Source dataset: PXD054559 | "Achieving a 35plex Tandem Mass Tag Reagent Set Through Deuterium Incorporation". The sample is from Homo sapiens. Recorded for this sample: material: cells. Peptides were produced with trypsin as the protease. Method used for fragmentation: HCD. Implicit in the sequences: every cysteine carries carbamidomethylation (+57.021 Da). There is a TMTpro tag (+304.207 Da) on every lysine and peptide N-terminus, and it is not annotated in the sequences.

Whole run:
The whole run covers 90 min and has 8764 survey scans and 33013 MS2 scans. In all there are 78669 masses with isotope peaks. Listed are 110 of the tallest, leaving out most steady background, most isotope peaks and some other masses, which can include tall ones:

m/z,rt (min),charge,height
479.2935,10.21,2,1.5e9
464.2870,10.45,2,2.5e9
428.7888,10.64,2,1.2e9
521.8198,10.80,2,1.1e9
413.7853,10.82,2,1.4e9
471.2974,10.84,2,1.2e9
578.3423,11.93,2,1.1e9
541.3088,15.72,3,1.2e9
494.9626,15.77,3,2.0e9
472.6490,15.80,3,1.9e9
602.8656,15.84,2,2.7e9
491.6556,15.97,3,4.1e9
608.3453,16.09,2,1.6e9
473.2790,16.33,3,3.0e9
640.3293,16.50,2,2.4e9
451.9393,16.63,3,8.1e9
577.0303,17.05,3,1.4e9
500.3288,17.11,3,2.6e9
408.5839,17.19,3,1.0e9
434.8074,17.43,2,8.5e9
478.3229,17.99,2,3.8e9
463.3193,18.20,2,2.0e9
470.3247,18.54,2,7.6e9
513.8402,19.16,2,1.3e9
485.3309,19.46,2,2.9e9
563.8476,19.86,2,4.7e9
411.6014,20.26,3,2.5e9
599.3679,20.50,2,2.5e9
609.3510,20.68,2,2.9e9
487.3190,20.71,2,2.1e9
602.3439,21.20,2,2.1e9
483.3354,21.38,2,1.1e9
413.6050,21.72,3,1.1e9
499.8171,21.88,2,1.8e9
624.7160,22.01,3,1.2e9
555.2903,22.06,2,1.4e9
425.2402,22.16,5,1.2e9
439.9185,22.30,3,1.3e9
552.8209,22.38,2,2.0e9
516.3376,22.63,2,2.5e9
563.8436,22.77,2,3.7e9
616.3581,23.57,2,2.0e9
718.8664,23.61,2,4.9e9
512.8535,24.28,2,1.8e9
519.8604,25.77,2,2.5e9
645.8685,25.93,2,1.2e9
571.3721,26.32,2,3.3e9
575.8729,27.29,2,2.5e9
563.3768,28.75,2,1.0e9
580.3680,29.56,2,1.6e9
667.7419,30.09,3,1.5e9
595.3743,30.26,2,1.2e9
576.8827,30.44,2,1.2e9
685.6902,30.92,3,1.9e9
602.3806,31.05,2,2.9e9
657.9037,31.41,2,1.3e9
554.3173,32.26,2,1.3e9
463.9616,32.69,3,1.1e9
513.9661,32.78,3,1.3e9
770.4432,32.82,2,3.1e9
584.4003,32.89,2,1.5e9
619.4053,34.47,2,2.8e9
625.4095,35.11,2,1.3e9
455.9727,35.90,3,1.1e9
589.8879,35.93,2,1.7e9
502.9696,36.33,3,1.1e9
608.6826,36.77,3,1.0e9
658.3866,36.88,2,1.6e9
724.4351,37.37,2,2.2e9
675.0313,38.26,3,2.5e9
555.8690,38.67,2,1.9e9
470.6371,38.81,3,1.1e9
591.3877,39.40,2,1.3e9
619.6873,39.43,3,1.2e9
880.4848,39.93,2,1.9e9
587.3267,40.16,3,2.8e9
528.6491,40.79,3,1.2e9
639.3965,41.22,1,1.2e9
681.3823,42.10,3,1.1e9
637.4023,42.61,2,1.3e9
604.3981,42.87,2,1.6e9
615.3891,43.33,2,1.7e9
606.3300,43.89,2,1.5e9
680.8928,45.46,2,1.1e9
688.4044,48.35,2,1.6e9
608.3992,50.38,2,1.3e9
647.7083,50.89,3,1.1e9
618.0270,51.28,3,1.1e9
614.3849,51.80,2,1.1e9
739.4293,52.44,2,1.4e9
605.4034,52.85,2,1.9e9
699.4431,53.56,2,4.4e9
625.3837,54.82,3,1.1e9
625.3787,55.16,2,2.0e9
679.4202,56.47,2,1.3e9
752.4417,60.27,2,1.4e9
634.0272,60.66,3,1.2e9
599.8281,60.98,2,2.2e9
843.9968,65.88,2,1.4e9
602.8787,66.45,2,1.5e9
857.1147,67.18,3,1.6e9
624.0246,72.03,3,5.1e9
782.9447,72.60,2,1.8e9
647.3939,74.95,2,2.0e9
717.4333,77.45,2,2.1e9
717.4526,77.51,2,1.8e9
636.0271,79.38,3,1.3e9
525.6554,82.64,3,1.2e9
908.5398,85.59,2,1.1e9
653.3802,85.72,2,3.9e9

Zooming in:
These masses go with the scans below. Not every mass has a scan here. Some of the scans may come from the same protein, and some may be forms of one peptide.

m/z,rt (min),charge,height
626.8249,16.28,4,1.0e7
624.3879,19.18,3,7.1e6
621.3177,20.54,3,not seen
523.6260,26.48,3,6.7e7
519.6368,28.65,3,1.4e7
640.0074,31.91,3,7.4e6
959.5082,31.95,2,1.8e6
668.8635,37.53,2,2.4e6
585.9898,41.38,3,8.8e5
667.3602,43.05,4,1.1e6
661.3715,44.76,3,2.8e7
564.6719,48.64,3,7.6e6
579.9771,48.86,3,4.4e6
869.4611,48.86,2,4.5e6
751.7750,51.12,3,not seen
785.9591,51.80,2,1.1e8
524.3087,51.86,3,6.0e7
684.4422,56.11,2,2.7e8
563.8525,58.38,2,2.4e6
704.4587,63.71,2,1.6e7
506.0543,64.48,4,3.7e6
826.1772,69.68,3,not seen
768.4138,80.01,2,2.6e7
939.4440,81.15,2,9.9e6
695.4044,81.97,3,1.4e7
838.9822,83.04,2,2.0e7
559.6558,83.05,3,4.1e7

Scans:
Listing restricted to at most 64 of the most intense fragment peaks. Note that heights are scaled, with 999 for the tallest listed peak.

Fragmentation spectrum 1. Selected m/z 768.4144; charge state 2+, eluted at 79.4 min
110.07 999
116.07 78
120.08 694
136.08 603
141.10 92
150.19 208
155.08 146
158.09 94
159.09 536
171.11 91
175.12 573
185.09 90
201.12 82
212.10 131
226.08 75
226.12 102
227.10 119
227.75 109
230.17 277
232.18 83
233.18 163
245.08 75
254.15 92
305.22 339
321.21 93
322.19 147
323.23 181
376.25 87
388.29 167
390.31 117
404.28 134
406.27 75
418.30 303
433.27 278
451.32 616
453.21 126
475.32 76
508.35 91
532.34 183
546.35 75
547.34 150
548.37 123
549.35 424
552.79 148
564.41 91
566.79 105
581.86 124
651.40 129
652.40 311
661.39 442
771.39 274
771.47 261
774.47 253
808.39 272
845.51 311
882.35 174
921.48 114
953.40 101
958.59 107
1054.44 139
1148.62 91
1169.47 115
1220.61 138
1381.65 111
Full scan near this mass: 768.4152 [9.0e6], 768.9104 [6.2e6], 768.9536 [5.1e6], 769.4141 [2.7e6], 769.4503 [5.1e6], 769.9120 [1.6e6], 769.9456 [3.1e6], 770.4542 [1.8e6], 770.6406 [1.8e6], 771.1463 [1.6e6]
Rank 1: no confident match

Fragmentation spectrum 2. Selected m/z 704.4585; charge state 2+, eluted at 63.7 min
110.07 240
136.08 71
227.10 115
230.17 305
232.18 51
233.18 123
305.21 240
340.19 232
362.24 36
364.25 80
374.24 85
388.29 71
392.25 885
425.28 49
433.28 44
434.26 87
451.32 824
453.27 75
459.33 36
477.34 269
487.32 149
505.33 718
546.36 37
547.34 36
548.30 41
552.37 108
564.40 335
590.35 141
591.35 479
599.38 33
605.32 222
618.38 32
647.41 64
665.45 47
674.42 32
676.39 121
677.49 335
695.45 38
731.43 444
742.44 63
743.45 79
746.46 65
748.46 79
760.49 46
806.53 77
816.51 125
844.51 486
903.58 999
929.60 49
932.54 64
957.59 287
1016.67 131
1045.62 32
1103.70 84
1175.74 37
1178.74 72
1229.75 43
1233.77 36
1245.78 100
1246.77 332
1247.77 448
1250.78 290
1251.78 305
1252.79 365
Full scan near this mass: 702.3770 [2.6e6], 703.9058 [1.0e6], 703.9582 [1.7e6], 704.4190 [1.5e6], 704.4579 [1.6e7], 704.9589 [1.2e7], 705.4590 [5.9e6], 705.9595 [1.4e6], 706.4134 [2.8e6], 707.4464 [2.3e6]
Rank 1: SLPEILK 0.70; alternatively SLPELIK 0.25
Interpreted peaks for the first candidate: 227.10 -> internal PE, 305.21 -> intact tag, 340.19 -> internal LPE, 364.25 -> a1, 392.25 -> b1, 451.32 -> y1, 453.27 -> internal LPEI, 477.34 -> a2, 487.32 -> b2-H2O, 505.33 -> b2, 564.40 -> y2, 677.49 -> y3, 695.45 -> p-H2O^2, 731.43 -> b4, 806.53 -> y4, 816.51 -> a5, 844.51 -> b5, 903.58 -> y5, 929.60 -> a6, 957.59 -> b6, 1016.67 -> y6

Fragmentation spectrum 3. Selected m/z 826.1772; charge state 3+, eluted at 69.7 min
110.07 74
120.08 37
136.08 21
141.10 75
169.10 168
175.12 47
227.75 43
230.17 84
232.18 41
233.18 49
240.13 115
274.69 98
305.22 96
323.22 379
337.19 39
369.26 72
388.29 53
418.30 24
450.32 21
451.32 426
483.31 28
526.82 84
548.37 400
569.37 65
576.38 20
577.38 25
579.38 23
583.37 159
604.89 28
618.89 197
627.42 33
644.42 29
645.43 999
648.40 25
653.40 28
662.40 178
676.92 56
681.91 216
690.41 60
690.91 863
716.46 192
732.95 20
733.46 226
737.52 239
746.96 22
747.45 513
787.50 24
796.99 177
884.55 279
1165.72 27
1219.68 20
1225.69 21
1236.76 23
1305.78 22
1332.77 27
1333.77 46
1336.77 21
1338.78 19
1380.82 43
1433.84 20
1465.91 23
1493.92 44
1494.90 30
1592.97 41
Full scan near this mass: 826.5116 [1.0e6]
Rank 1: KPMSLASGLVPAAPPK 0.99
Interpreted peaks: 141.10 -> internal PA-CO, 169.10 -> internal PA, 240.13 -> internal PAA, 274.69 -> y2^2, 305.22 -> intact tag, 323.22 -> y3^2, 337.19 -> internal PAAP, 369.26 -> b1^2, 451.32 -> y1, 483.31 -> b3^2, 526.82 -> b4^2, 548.37 -> y2, 583.37 -> b5^2, 618.89 -> b6^2, 627.42 -> y3-H2O, 645.43 -> y3, 653.40 -> b7-H2O^2, 662.40 -> b7^2, 681.91 -> b8-H2O^2, 690.91 -> b8^2, 716.46 -> y4, 737.52 -> b1, 747.45 -> b9^2, 787.50 -> y5, 796.99 -> b10^2, 884.55 -> y6, 1165.72 -> b5, 1236.76 -> b6, 1305.78 -> b7-H2O, 1380.82 -> b8, 1592.97 -> b10

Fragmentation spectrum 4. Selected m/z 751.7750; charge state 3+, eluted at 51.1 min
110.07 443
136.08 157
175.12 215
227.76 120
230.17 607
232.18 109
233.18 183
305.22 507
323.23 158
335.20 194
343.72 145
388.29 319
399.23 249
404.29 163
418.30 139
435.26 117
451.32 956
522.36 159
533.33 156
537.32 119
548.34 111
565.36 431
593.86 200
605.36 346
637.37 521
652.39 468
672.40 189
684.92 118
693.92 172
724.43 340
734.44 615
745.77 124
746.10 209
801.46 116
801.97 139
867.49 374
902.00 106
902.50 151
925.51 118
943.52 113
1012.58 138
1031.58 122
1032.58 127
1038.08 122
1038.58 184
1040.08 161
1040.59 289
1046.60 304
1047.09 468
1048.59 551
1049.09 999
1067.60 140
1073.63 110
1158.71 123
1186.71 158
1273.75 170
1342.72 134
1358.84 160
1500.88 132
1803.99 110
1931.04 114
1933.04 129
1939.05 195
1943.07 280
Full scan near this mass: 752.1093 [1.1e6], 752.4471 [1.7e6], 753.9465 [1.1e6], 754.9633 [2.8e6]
Rank 1: VERPSSLLSLNTSNK 0.99
Interpreted peaks: 305.22 -> intact tag, 404.29 -> b1, 451.32 -> y1, 533.33 -> b2, 537.32 -> b7^2, 548.34 -> y2-NH3, 565.36 -> y2, 593.86 -> b8^2, 637.37 -> b9^2, 652.39 -> y3, 672.40 -> b3-NH3, 684.92 -> b10-H2O^2, 693.92 -> b10^2, 745.77 -> p-H2O^3, 746.10 -> p-NH3^3, 801.46 -> b12^2, 801.97 -> b12^2 M+1, 867.49 -> y5, 902.00 -> b14^2, 902.50 -> b14^2 M+1, 925.51 -> y14^2, 943.52 -> b6-NH3, 1067.60 -> y7, 1073.63 -> b7, 1158.71 -> a8, 1186.71 -> b8, 1273.75 -> b9, 1500.88 -> b11

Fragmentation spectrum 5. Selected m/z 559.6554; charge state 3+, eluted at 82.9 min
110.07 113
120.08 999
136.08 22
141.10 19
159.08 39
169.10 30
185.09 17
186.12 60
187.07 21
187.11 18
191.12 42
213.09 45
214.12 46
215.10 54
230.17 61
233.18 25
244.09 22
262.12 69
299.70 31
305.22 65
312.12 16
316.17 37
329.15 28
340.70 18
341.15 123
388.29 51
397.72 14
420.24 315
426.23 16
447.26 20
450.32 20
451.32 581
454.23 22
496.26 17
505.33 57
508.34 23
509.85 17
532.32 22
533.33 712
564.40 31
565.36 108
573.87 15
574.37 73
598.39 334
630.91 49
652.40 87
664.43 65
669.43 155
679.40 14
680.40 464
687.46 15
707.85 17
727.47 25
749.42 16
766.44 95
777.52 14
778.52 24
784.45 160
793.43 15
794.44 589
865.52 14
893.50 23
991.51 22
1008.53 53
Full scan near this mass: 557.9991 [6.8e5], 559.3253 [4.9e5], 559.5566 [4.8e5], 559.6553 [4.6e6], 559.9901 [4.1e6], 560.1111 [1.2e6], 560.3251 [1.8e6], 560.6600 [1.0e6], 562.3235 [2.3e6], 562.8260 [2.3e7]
Rank 1: DLFNVDAFK 0.99
Interpreted peaks: 120.08 -> imm. F, 159.08 -> internal DA-CO, 186.12 -> internal NV-CO, 187.07 -> internal DA, 187.11 -> internal VD-CO, 214.12 -> internal NV, 215.10 -> internal VD, 262.12 -> internal FN, 299.70 -> y2^2, 305.22 -> intact tag, 329.15 -> internal NVD, 420.24 -> b1, 451.32 -> y1, 505.33 -> a2, 533.33 -> b2, 598.39 -> y2, 652.40 -> a3, 669.43 -> y3, 680.40 -> b3, 766.44 -> y4-H2O, 784.45 -> y4, 794.44 -> b4, 865.52 -> y5-H2O, 893.50 -> b5, 991.51 -> b6-NH3, 1008.53 -> b6

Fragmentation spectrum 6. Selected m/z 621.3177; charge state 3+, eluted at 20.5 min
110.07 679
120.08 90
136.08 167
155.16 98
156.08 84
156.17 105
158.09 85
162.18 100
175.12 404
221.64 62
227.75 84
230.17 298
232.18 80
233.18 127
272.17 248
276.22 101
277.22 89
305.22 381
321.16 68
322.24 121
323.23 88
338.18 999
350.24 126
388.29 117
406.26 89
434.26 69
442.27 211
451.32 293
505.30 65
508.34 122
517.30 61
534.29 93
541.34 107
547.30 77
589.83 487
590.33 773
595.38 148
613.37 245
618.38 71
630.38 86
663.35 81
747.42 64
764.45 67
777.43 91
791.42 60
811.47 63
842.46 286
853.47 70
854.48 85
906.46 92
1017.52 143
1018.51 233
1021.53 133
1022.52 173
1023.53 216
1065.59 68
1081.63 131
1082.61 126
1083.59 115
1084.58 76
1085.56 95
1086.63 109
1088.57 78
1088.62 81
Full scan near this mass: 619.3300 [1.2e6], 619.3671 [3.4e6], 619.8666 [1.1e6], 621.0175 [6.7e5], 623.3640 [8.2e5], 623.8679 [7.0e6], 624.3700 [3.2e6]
Rank 1: none found

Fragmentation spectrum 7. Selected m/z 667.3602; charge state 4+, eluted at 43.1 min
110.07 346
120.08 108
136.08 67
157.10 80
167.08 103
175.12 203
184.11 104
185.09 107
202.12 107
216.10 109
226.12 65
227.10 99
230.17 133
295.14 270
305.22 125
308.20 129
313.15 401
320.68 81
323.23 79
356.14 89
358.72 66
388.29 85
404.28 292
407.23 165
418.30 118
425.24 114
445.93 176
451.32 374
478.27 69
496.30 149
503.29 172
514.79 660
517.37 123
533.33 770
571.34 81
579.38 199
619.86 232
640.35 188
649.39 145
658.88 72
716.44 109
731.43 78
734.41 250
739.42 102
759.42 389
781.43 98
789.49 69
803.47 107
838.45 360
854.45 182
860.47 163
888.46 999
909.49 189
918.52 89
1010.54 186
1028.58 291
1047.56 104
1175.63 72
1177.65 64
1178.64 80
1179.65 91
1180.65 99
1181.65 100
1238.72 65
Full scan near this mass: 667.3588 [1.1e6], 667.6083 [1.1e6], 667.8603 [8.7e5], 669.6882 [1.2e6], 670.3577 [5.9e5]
Rank 1: VEPEEPSQMPPLPQSHQK 0.99
Interpreted peaks: 110.07 -> imm. H, 157.10 -> internal PS-CO, 167.08 -> internal PS-H2O, 185.09 -> internal PS, 216.10 -> internal SQ, 226.12 -> internal PQ, 227.10 -> internal EP, 295.14 -> internal PSQ-H2O, 305.22 -> intact tag, 308.20 -> internal PPL, 313.15 -> internal PSQ, 356.14 -> internal EPE, 358.72 -> y3^2, 404.28 -> b1, 445.93 -> y9^3, 451.32 -> y1, 514.79 -> y6^2, 533.33 -> b2, 571.34 -> y7^2, 579.38 -> y2, 619.86 -> y8^2, 716.44 -> y3, 731.43 -> a4, 759.42 -> b4, 803.47 -> y4, 860.47 -> a5, 888.46 -> b5, 1028.58 -> y6, 1238.72 -> y8

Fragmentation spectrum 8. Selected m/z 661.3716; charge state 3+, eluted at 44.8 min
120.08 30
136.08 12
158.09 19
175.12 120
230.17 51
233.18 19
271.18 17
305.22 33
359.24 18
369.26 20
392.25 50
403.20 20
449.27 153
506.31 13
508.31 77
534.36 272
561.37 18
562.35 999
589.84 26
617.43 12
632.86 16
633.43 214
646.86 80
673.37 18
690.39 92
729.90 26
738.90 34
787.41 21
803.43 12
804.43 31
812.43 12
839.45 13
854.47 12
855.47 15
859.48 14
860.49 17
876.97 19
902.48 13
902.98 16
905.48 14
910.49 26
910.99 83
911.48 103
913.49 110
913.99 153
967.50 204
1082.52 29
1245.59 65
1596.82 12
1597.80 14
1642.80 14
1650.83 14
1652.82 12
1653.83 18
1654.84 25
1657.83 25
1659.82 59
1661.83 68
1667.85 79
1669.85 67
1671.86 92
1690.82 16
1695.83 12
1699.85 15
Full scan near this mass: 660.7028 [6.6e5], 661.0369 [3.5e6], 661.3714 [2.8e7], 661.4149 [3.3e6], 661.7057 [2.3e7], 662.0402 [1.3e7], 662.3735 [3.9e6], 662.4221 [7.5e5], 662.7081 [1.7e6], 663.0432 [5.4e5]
Rank 1: KYDYNPSFAIR 0.99
Interpreted peaks: 120.08 -> imm. F, 136.08 -> imm. Y, 158.09 -> y1-NH3, 175.12 -> y1, 271.18 -> y2-NH3, 305.22 -> intact tag, 359.24 -> y3, 369.26 -> b1^2, 403.20 -> internal PSFA, 506.31 -> y4, 508.31 -> b3^2, 589.84 -> b4^2, 646.86 -> b5^2, 673.37 -> y6-NH3, 690.39 -> y6, 729.90 -> b7-H2O^2, 738.90 -> b7^2, 787.41 -> y7-NH3, 803.43 -> b8-H2O^2, 804.43 -> y7, 812.43 -> b8^2, 967.50 -> y8, 1082.52 -> y9, 1245.59 -> y10

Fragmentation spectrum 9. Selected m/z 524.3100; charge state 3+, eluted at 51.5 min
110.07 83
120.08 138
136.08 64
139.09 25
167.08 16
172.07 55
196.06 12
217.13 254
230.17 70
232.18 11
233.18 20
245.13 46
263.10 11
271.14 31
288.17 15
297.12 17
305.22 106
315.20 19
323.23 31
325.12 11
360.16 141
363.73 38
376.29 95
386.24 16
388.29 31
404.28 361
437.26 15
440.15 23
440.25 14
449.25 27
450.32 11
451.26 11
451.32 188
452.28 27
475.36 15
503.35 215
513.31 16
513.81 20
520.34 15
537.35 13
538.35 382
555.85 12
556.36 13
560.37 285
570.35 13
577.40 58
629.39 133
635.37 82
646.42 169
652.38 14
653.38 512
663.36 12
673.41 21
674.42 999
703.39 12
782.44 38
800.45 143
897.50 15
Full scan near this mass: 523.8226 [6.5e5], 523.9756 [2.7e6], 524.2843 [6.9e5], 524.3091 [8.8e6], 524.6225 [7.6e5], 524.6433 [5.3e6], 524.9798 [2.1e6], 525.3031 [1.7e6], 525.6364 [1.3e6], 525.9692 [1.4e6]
Rank 1: VVGNPFDSK 0.99
Interpreted peaks: 120.08 -> imm. F, 172.07 -> internal GN, 217.13 -> internal PF-CO, 245.13 -> internal PF, 263.10 -> internal FD, 271.14 -> internal VGN, 305.22 -> intact tag, 360.16 -> internal PFD, 376.29 -> a1, 404.28 -> b1, 440.25 -> y5-H2O^2, 449.25 -> y5^2, 451.32 -> y1, 475.36 -> a2, 503.35 -> b2, 520.34 -> y2-H2O, 538.35 -> y2, 560.37 -> b3, 635.37 -> y3-H2O, 646.42 -> a4, 653.38 -> y3, 674.42 -> b4, 782.44 -> y4-H2O, 800.45 -> y4, 897.50 -> y5

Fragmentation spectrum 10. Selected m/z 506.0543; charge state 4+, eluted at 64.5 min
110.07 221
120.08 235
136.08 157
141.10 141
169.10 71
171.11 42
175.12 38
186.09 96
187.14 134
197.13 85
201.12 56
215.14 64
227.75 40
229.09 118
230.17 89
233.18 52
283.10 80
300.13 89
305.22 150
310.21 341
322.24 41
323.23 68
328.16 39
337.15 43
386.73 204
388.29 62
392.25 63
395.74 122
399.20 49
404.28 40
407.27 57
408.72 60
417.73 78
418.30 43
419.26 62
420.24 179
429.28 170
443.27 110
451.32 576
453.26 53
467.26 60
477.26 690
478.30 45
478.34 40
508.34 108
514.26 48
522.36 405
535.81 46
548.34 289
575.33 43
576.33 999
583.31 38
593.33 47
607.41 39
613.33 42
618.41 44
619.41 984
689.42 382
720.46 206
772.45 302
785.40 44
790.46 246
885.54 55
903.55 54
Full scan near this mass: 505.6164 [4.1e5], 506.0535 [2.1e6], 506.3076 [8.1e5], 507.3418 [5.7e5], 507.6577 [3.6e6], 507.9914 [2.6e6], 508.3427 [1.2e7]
Rank 1: DGVLTLANNVTPAK 0.99
Interpreted peaks: 141.10 -> internal PA-CO, 169.10 -> internal PA, 186.09 -> internal AN, 187.14 -> internal LT-CO, 197.13 -> internal LT-H2O, 201.12 -> internal VT, 215.14 -> internal LT, 229.09 -> internal NN, 300.13 -> internal ANN, 305.22 -> intact tag, 310.21 -> y3^2, 328.16 -> internal NNV, 392.25 -> a1, 399.20 -> internal ANNV, 420.24 -> b1, 451.32 -> y1, 477.26 -> b2, 522.36 -> y2, 548.34 -> a3, 576.33 -> b3, 619.41 -> y3, 689.42 -> b4, 720.46 -> y4, 772.45 -> b5-H2O, 790.46 -> b5, 885.54 -> b6-H2O, 903.55 -> b6

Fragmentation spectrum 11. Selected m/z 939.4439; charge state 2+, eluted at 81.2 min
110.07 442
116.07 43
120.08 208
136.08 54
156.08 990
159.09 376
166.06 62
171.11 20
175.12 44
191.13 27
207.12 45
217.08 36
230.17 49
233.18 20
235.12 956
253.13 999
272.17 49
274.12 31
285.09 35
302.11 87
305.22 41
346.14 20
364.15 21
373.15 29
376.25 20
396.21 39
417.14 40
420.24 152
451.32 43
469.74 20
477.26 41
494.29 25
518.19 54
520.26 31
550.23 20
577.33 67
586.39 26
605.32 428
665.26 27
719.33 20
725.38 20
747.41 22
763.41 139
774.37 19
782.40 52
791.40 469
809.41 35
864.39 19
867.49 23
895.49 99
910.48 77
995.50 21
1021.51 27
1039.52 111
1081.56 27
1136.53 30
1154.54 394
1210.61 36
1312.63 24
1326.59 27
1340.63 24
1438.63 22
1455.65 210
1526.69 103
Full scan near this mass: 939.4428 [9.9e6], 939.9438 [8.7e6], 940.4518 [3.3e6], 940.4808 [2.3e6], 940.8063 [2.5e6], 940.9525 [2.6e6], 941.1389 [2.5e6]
Rank 1: DGQWFTDWDAVPH 0.99
Interpreted peaks: 110.07 -> imm. H, 120.08 -> imm. F, 156.08 -> y1, 159.09 -> imm. W, 171.11 -> internal AV, 217.08 -> internal TD, 235.12 -> y2-H2O, 253.13 -> y2, 274.12 -> internal DW-CO, 302.11 -> internal DW, 305.22 -> intact tag, 346.14 -> internal FTD-H2O, 364.15 -> internal FTD, 373.15 -> internal WDA, 417.14 -> internal DWD, 420.24 -> b1, 477.26 -> b2, 518.19 -> internal TDWD, 550.23 -> internal WFTD, 577.33 -> a3, 605.32 -> b3, 763.41 -> a4, 774.37 -> b4-NH3, 791.40 -> b4, 1021.51 -> b6-H2O, 1039.52 -> b6, 1136.53 -> b7-H2O, 1154.54 -> b7, 1312.63 -> a8, 1340.63 -> b8, 1438.63 -> b9-NH3, 1455.65 -> b9, 1526.69 -> b10

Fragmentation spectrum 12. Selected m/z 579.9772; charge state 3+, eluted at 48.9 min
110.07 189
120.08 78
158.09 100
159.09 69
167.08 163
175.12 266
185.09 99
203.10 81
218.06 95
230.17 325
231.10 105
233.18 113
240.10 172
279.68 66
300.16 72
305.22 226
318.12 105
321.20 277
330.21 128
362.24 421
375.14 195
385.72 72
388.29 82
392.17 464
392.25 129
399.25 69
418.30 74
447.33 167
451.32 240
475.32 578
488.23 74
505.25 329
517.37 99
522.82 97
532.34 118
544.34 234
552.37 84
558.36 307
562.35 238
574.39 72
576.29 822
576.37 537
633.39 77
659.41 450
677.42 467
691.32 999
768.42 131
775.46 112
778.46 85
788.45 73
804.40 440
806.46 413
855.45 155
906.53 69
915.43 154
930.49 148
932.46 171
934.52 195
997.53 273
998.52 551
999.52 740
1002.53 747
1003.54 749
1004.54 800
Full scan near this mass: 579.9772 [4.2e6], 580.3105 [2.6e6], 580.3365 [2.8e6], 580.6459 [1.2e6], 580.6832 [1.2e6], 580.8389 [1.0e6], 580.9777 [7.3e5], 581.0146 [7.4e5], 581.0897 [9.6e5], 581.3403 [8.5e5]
Rank 1: GITTEQLDALGCR 0.99
Interpreted peaks: 158.09 -> y1-NH3, 175.12 -> y1, 185.09 -> internal TT-H2O, 203.10 -> internal TT, 218.06 -> internal GC, 231.10 -> internal TE, 300.16 -> internal LDA, 305.22 -> intact tag, 318.12 -> y2-NH3, 362.24 -> b1, 375.14 -> y3-NH3, 392.17 -> y3, 447.33 -> a2, 475.32 -> b2, 488.23 -> y4-NH3, 505.25 -> y4, 558.36 -> b3-H2O, 576.29 -> y5, 576.37 -> b3, 659.41 -> b4-H2O, 677.42 -> b4, 691.32 -> y6, 778.46 -> a5, 788.45 -> b5-H2O, 804.40 -> y7, 806.46 -> b5, 906.53 -> a6, 915.43 -> y8-NH3, 932.46 -> y8, 934.52 -> b6

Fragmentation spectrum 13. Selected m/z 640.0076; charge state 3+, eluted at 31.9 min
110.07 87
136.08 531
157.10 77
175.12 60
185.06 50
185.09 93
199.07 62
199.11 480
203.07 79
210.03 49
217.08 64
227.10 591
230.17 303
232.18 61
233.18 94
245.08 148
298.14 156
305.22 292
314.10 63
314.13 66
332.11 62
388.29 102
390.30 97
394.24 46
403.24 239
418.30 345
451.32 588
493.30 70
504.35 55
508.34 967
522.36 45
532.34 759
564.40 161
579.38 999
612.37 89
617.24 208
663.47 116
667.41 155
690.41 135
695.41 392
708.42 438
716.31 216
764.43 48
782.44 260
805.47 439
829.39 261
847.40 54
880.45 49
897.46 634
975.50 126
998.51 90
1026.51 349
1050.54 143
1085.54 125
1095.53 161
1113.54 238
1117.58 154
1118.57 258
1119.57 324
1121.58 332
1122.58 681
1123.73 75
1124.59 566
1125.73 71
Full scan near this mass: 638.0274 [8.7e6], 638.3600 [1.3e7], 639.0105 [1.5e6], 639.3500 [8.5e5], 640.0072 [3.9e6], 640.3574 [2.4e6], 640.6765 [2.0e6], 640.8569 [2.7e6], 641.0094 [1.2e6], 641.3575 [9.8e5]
Rank 1: LNYSDESPEAGK 0.99
Interpreted peaks: 136.08 -> imm. Y, 157.10 -> internal SP-CO, 185.06 -> internal SD-H2O, 185.09 -> internal SP, 199.07 -> internal ES-H2O, 199.11 -> internal PE-CO, 203.07 -> internal SD, 217.08 -> internal ES, 227.10 -> internal PE, 245.08 -> internal DE, 298.14 -> internal PEA, 305.22 -> intact tag, 314.10 -> internal SDE-H2O, 314.13 -> internal ESP, 332.11 -> internal SDE, 390.30 -> a1, 394.24 -> y5-H2O^2, 403.24 -> y5^2, 418.30 -> b1, 451.32 -> y1, 504.35 -> a2, 508.34 -> y2, 532.34 -> b2, 579.38 -> y3, 667.41 -> a3, 690.41 -> y4-H2O, 695.41 -> b3, 708.42 -> y4, 764.43 -> b4-H2O, 782.44 -> b4, 805.47 -> y5, 880.45 -> b5-NH3, 897.46 -> b5, 998.51 -> a6, 1026.51 -> b6, 1085.54 -> a7, 1095.53 -> b7-H2O, 1113.54 -> b7, 1118.57 -> y8-H2O, 1119.57 -> y8-H2O M+1

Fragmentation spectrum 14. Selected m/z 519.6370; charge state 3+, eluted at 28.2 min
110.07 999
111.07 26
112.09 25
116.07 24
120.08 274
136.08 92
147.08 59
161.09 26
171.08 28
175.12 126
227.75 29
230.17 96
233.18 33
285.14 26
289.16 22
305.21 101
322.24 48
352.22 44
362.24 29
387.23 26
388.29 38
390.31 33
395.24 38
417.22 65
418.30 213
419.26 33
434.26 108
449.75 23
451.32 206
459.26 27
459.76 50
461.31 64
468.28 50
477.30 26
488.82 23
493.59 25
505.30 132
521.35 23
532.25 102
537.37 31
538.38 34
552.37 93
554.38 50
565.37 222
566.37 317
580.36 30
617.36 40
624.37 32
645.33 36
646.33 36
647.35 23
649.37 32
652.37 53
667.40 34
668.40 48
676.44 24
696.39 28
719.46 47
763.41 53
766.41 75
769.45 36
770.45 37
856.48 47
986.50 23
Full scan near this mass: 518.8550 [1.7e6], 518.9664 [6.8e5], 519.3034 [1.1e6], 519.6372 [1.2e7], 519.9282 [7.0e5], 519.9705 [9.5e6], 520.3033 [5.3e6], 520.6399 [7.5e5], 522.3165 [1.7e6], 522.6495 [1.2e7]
Rank 1: LFHSTDTK 0.98
Interpreted peaks: 110.07 -> imm. H, 120.08 -> imm. F, 285.14 -> internal FH, 305.21 -> intact tag, 390.31 -> a1, 395.24 -> b4^2, 418.30 -> b1, 451.32 -> y1, 537.37 -> a2, 552.37 -> y2, 565.37 -> b2, 667.40 -> y3

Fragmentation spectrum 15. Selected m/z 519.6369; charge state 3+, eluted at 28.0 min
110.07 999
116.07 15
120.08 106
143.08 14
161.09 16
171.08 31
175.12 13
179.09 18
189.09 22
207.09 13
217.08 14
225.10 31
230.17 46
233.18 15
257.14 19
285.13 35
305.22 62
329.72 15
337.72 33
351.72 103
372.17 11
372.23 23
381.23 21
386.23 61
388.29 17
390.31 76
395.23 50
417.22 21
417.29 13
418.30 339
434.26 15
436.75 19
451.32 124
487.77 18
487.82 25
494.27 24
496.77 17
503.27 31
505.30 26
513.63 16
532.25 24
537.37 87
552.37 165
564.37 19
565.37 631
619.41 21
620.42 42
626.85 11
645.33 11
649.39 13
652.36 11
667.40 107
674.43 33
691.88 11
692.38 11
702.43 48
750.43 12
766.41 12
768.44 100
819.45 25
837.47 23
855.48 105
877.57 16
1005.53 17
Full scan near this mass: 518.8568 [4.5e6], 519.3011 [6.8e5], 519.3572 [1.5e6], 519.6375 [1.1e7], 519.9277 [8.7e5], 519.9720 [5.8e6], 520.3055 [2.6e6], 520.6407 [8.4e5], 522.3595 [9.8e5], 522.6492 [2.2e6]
The same precursor as scan 14 and at about the same time. The peaks in common include that scan's b1, b2, b4^2, y1, y2 and y3.
Rank 1: LFHSTDTK 0.99
Interpreted peaks: 110.07 -> imm. H, 120.08 -> imm. F, 161.09 -> internal ST-CO, 171.08 -> internal ST-H2O, 189.09 -> internal ST, 207.09 -> internal HS-H2O, 217.08 -> internal TD, 225.10 -> internal HS, 257.14 -> internal FH-CO, 285.13 -> internal FH, 305.22 -> intact tag, 351.72 -> b3^2, 372.17 -> internal FHS, 386.23 -> b4-H2O^2, 390.31 -> a1, 395.23 -> b4^2, 418.30 -> b1, 436.75 -> b5-H2O^2, 451.32 -> y1, 487.77 -> y6-H2O^2, 494.27 -> b6-H2O^2, 496.77 -> y6^2, 503.27 -> b6^2, 513.63 -> p-H2O^3, 537.37 -> a2, 552.37 -> y2, 565.37 -> b2, 649.39 -> y3-H2O, 667.40 -> y3, 674.43 -> a3, 702.43 -> b3, 750.43 -> y4-H2O, 768.44 -> y4, 837.47 -> y5-H2O, 855.48 -> y5, 1005.53 -> b6

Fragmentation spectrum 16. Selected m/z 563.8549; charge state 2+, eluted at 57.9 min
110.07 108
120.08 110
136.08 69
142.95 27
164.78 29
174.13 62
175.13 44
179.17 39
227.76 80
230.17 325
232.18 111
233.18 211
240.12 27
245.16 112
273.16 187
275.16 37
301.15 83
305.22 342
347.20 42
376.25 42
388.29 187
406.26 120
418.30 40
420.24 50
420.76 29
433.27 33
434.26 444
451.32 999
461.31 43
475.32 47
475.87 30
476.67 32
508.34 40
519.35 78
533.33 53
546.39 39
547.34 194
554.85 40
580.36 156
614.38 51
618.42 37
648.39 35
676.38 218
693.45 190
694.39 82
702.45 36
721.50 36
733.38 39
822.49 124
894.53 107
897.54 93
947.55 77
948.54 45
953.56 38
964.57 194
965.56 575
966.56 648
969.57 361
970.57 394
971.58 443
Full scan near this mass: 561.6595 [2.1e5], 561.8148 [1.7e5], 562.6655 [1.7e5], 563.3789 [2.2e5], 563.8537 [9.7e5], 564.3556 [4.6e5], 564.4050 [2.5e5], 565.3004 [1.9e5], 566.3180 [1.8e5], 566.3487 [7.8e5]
Rank 1: not identified

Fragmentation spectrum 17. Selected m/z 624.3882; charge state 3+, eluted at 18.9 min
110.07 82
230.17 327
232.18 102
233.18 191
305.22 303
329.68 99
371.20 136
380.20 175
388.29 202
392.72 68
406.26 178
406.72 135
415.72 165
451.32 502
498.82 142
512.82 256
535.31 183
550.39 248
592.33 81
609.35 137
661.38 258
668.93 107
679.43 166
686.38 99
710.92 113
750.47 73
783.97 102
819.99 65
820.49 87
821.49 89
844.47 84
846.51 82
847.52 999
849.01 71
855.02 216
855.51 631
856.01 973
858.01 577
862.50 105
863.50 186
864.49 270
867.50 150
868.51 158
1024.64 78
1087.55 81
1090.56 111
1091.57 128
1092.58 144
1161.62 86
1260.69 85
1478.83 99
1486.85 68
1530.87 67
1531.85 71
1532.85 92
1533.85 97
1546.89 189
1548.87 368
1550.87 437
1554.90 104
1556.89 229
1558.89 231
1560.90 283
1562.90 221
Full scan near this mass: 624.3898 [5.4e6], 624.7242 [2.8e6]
Rank 1: TEGKPAEVK 0.99
Interpreted peaks: 305.22 -> intact tag, 406.26 -> b1, 451.32 -> y1, 512.82 -> b4^2, 535.31 -> b2, 550.39 -> y2, 592.33 -> b3, 661.38 -> b7^2, 668.93 -> y7^2, 679.43 -> y3, 710.92 -> b8^2, 750.47 -> y4, 847.52 -> y5, 1024.64 -> b4

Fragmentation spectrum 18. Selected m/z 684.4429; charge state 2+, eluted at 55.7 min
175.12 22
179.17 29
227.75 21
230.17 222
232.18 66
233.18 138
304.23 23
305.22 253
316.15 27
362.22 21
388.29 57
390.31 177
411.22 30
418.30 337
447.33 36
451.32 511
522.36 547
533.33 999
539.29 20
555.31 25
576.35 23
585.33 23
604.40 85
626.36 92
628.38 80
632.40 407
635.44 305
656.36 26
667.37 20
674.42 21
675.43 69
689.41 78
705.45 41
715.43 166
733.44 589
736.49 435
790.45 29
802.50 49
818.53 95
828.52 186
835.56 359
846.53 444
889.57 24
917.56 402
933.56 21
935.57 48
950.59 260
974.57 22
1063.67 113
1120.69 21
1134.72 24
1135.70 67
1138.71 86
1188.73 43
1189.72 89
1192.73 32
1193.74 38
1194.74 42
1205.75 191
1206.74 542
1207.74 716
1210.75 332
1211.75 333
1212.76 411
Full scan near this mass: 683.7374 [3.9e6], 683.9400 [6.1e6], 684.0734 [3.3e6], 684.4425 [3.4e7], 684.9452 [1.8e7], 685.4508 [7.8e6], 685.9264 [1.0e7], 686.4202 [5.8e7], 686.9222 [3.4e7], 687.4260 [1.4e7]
Rank 1: LDVTLAK 0.99
Interpreted peaks: 305.22 -> intact tag, 316.15 -> internal DVT, 390.31 -> a1, 418.30 -> b1, 451.32 -> y1, 522.36 -> y2, 533.33 -> b2, 604.40 -> a3, 632.40 -> b3, 635.44 -> y3, 675.43 -> p-H2O^2, 705.45 -> a4, 715.43 -> b4-H2O, 733.44 -> b4, 736.49 -> y4, 818.53 -> y5-NH3, 828.52 -> b5-H2O, 835.56 -> y5, 846.53 -> b5, 889.57 -> a6, 917.56 -> b6, 933.56 -> y6-NH3, 950.59 -> y6

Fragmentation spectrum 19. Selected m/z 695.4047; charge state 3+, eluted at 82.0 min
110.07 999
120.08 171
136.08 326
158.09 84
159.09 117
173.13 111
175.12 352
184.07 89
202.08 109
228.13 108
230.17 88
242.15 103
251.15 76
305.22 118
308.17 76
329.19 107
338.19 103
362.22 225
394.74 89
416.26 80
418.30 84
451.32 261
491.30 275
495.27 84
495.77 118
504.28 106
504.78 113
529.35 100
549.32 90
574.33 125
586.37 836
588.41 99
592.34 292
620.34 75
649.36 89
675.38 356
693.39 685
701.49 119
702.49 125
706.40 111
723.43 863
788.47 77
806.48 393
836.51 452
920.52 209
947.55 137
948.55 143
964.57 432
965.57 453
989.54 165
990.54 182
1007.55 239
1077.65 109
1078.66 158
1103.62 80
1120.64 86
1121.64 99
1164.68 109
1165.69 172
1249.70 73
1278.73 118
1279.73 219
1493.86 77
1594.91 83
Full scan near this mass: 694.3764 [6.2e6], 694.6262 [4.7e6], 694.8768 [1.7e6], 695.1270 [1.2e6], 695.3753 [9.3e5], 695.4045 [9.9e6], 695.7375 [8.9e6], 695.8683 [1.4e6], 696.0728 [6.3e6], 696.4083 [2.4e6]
Rank 1: WTTLNSLQLHGLQLR 0.99
Interpreted peaks: 110.07 -> imm. H, 158.09 -> y1-NH3, 159.09 -> imm. W, 175.12 -> y1, 184.07 -> internal NS-H2O, 202.08 -> internal NS, 228.13 -> internal LN, 242.15 -> internal LQ, 251.15 -> internal LH, 305.22 -> intact tag, 308.17 -> internal LHG, 362.22 -> y6^2, 416.26 -> y3, 491.30 -> b1, 529.35 -> y4, 574.33 -> b2-H2O, 586.37 -> y5, 592.34 -> b2, 675.38 -> b3-H2O, 693.39 -> b3, 706.40 -> y6-NH3, 723.43 -> y6, 788.47 -> b4-H2O, 806.48 -> b4, 836.51 -> y7, 920.52 -> b5, 947.55 -> y8-NH3, 948.55 -> y8-NH3 M+1, 964.57 -> y8, 965.57 -> y8 M+1, 989.54 -> b6-H2O, 990.54 -> b6-H2O M+1, 1007.55 -> b6, 1077.65 -> y9, 1120.64 -> b7, 1121.64 -> b7 M+1, 1164.68 -> y10, 1278.73 -> y11

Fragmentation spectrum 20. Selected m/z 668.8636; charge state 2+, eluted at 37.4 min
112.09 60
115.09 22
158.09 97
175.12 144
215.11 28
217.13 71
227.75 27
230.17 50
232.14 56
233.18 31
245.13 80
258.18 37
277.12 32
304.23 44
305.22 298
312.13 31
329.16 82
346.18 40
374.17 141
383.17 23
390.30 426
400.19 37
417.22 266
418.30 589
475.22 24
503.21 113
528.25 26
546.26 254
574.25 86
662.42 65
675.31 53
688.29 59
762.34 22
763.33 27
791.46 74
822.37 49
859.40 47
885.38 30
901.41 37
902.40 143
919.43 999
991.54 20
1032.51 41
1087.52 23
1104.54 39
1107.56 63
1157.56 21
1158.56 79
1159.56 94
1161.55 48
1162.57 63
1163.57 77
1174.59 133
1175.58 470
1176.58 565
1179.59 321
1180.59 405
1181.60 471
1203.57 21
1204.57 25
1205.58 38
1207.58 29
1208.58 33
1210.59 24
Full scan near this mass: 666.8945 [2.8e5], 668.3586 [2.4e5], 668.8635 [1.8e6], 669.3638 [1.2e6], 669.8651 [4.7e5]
Rank 1: IPFEEANGR 0.99
Interpreted peaks: 112.09 -> imm. R-NH3, 158.09 -> y1-NH3, 175.12 -> y1, 215.11 -> y2-NH3, 217.13 -> internal PF-CO, 232.14 -> y2, 245.13 -> internal PF, 277.12 -> internal FE, 305.22 -> intact tag, 329.16 -> y3-NH3, 346.18 -> y3, 374.17 -> internal PFE, 390.30 -> a1, 400.19 -> y4-NH3, 417.22 -> y4, 418.30 -> b1, 503.21 -> internal PFEE, 528.25 -> y5-H2O, 546.26 -> y5, 574.25 -> internal PFEEA, 662.42 -> b3, 675.31 -> y6, 688.29 -> internal PFEEAN, 791.46 -> b4, 822.37 -> y7, 901.41 -> y8-H2O, 902.40 -> y8-NH3, 919.43 -> y8, 991.54 -> b6

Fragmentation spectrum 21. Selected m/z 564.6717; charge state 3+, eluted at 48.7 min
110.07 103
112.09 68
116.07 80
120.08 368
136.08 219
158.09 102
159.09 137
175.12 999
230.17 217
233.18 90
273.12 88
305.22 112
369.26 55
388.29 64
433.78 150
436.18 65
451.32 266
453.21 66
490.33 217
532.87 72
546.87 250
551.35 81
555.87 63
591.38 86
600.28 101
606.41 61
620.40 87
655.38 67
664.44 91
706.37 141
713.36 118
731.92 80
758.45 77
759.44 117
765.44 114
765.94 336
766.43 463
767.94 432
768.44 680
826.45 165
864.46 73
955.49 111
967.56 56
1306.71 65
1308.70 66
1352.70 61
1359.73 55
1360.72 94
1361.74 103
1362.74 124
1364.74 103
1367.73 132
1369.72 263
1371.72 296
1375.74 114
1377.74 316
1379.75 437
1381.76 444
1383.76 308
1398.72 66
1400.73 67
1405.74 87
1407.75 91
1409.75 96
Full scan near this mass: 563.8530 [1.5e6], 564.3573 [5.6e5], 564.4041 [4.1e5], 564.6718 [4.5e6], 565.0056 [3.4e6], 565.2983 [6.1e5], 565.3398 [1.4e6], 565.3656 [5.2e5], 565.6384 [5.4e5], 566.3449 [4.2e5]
Rank 1: KEILFYDR 0.99
Interpreted peaks: 112.09 -> imm. R-NH3, 120.08 -> imm. F, 136.08 -> imm. Y, 158.09 -> y1-NH3, 175.12 -> y1, 273.12 -> y2-NH3, 305.22 -> intact tag, 369.26 -> b1^2, 433.78 -> b2^2, 436.18 -> y3-NH3, 453.21 -> y3, 490.33 -> b3^2, 546.87 -> b4^2, 600.28 -> y4, 620.40 -> b5^2, 713.36 -> y5, 759.44 -> b7^2, 826.45 -> y6, 955.49 -> y7

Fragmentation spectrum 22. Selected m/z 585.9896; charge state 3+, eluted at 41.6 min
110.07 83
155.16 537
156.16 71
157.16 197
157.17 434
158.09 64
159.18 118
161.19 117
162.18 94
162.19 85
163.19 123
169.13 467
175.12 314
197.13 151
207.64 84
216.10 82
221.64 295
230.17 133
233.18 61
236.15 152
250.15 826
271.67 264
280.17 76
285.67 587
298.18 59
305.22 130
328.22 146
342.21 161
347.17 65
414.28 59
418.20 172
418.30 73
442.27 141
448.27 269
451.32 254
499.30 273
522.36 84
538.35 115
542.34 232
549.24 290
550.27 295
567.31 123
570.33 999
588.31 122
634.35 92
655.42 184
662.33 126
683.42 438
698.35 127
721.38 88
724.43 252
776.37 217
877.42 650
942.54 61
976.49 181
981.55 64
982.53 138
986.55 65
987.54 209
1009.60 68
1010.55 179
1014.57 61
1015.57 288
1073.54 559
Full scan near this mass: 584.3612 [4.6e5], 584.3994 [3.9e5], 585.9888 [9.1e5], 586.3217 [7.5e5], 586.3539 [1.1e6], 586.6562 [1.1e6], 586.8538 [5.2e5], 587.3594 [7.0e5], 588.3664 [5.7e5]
Rank 1: HGAIPVTNLMAGDR 0.99
Interpreted peaks: 110.07 -> imm. H, 158.09 -> y1-NH3, 169.13 -> internal PV-CO, 175.12 -> y1, 197.13 -> internal PV, 216.10 -> internal TN, 221.64 -> b1^2, 250.15 -> b2^2, 280.17 -> internal PVT-H2O, 285.67 -> b3^2, 298.18 -> internal PVT, 305.22 -> intact tag, 342.21 -> b4^2, 347.17 -> y3, 414.28 -> a1, 418.20 -> y4, 442.27 -> b1, 499.30 -> b2, 542.34 -> a3, 549.24 -> y5, 570.33 -> b3, 655.42 -> a4, 662.33 -> y6, 683.42 -> b4, 776.37 -> y7, 877.42 -> y8, 976.49 -> y9, 1073.54 -> y10

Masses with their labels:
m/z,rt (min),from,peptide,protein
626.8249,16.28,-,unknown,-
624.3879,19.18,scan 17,TEGKPAEVK,MAP4
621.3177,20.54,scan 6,unknown,-
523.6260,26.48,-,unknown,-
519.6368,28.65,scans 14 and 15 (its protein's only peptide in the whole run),LFHSTDTK,RNF114 (rests on one peptide)
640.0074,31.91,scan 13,LNYSDESPEAGK,SENP6
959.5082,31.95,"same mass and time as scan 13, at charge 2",LNYSDESPEAGK,SENP6
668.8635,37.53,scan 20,IPFEEANGR,SENP6
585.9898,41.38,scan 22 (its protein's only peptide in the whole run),HGAIPVTNLMAGDR,DNA2 (rests on one peptide)
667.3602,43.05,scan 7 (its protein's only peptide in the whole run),VEPEEPSQMPPLPQSHQK,HOMEZ (rests on one peptide)
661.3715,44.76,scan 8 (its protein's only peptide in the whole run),KYDYNPSFAIR,NT5DC2 (rests on one peptide)
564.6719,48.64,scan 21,KEILFYDR,NSUN2
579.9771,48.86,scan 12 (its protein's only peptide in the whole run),GITTEQLDALGCR,QTRT1 (rests on one peptide)
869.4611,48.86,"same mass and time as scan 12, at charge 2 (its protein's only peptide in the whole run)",GITTEQLDALGCR,QTRT1 (rests on one peptide)
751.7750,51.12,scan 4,VERPSSLLSLNTSNK,MYO9A
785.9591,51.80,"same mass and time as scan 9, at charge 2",VVGNPFDSK,ALDH2
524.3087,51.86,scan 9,VVGNPFDSK,ALDH2
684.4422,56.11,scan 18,LDVTLAK,MAP4
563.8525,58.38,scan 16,unknown,-
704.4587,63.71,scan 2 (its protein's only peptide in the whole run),SLPEILK (I or L uncertain),SACS (or a close relative) (rests on one peptide)
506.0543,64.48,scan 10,DGVLTLANNVTPAK,MAP4
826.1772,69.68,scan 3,KPMSLASGLVPAAPPK,MAP4
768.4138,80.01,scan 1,unknown,-
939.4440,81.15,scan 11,DGQWFTDWDAVPH,NSUN2
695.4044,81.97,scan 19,WTTLNSLQLHGLQLR,NSUN2
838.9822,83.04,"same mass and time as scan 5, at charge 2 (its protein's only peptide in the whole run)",DLFNVDAFK,NDC80 (rests on one peptide)
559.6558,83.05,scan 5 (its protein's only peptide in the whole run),DLFNVDAFK,NDC80 (rests on one peptide)

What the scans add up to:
- Scans 3, 10, 17 and 18: 4 peptides of Microtubule-associated protein 4 (MAP4, P27816). These scans cover residues 284-290, 561-574, 739-754 and 839-847 of its 1152 residues.
- Scans 11, 19 and 21: 3 peptides of RNA cytosine C(5)-methyltransferase NSUN2 (NSUN2, Q08J23). These scans cover residues 257-264, 287-301 and 370-382 of its 767 residues.
- Scans 13 and 20: 2 peptides of Sentrin-specific protease 6 (SENP6, Q9GZR1). These scans cover residues 583-591 and 913-924 of its 1112 residues.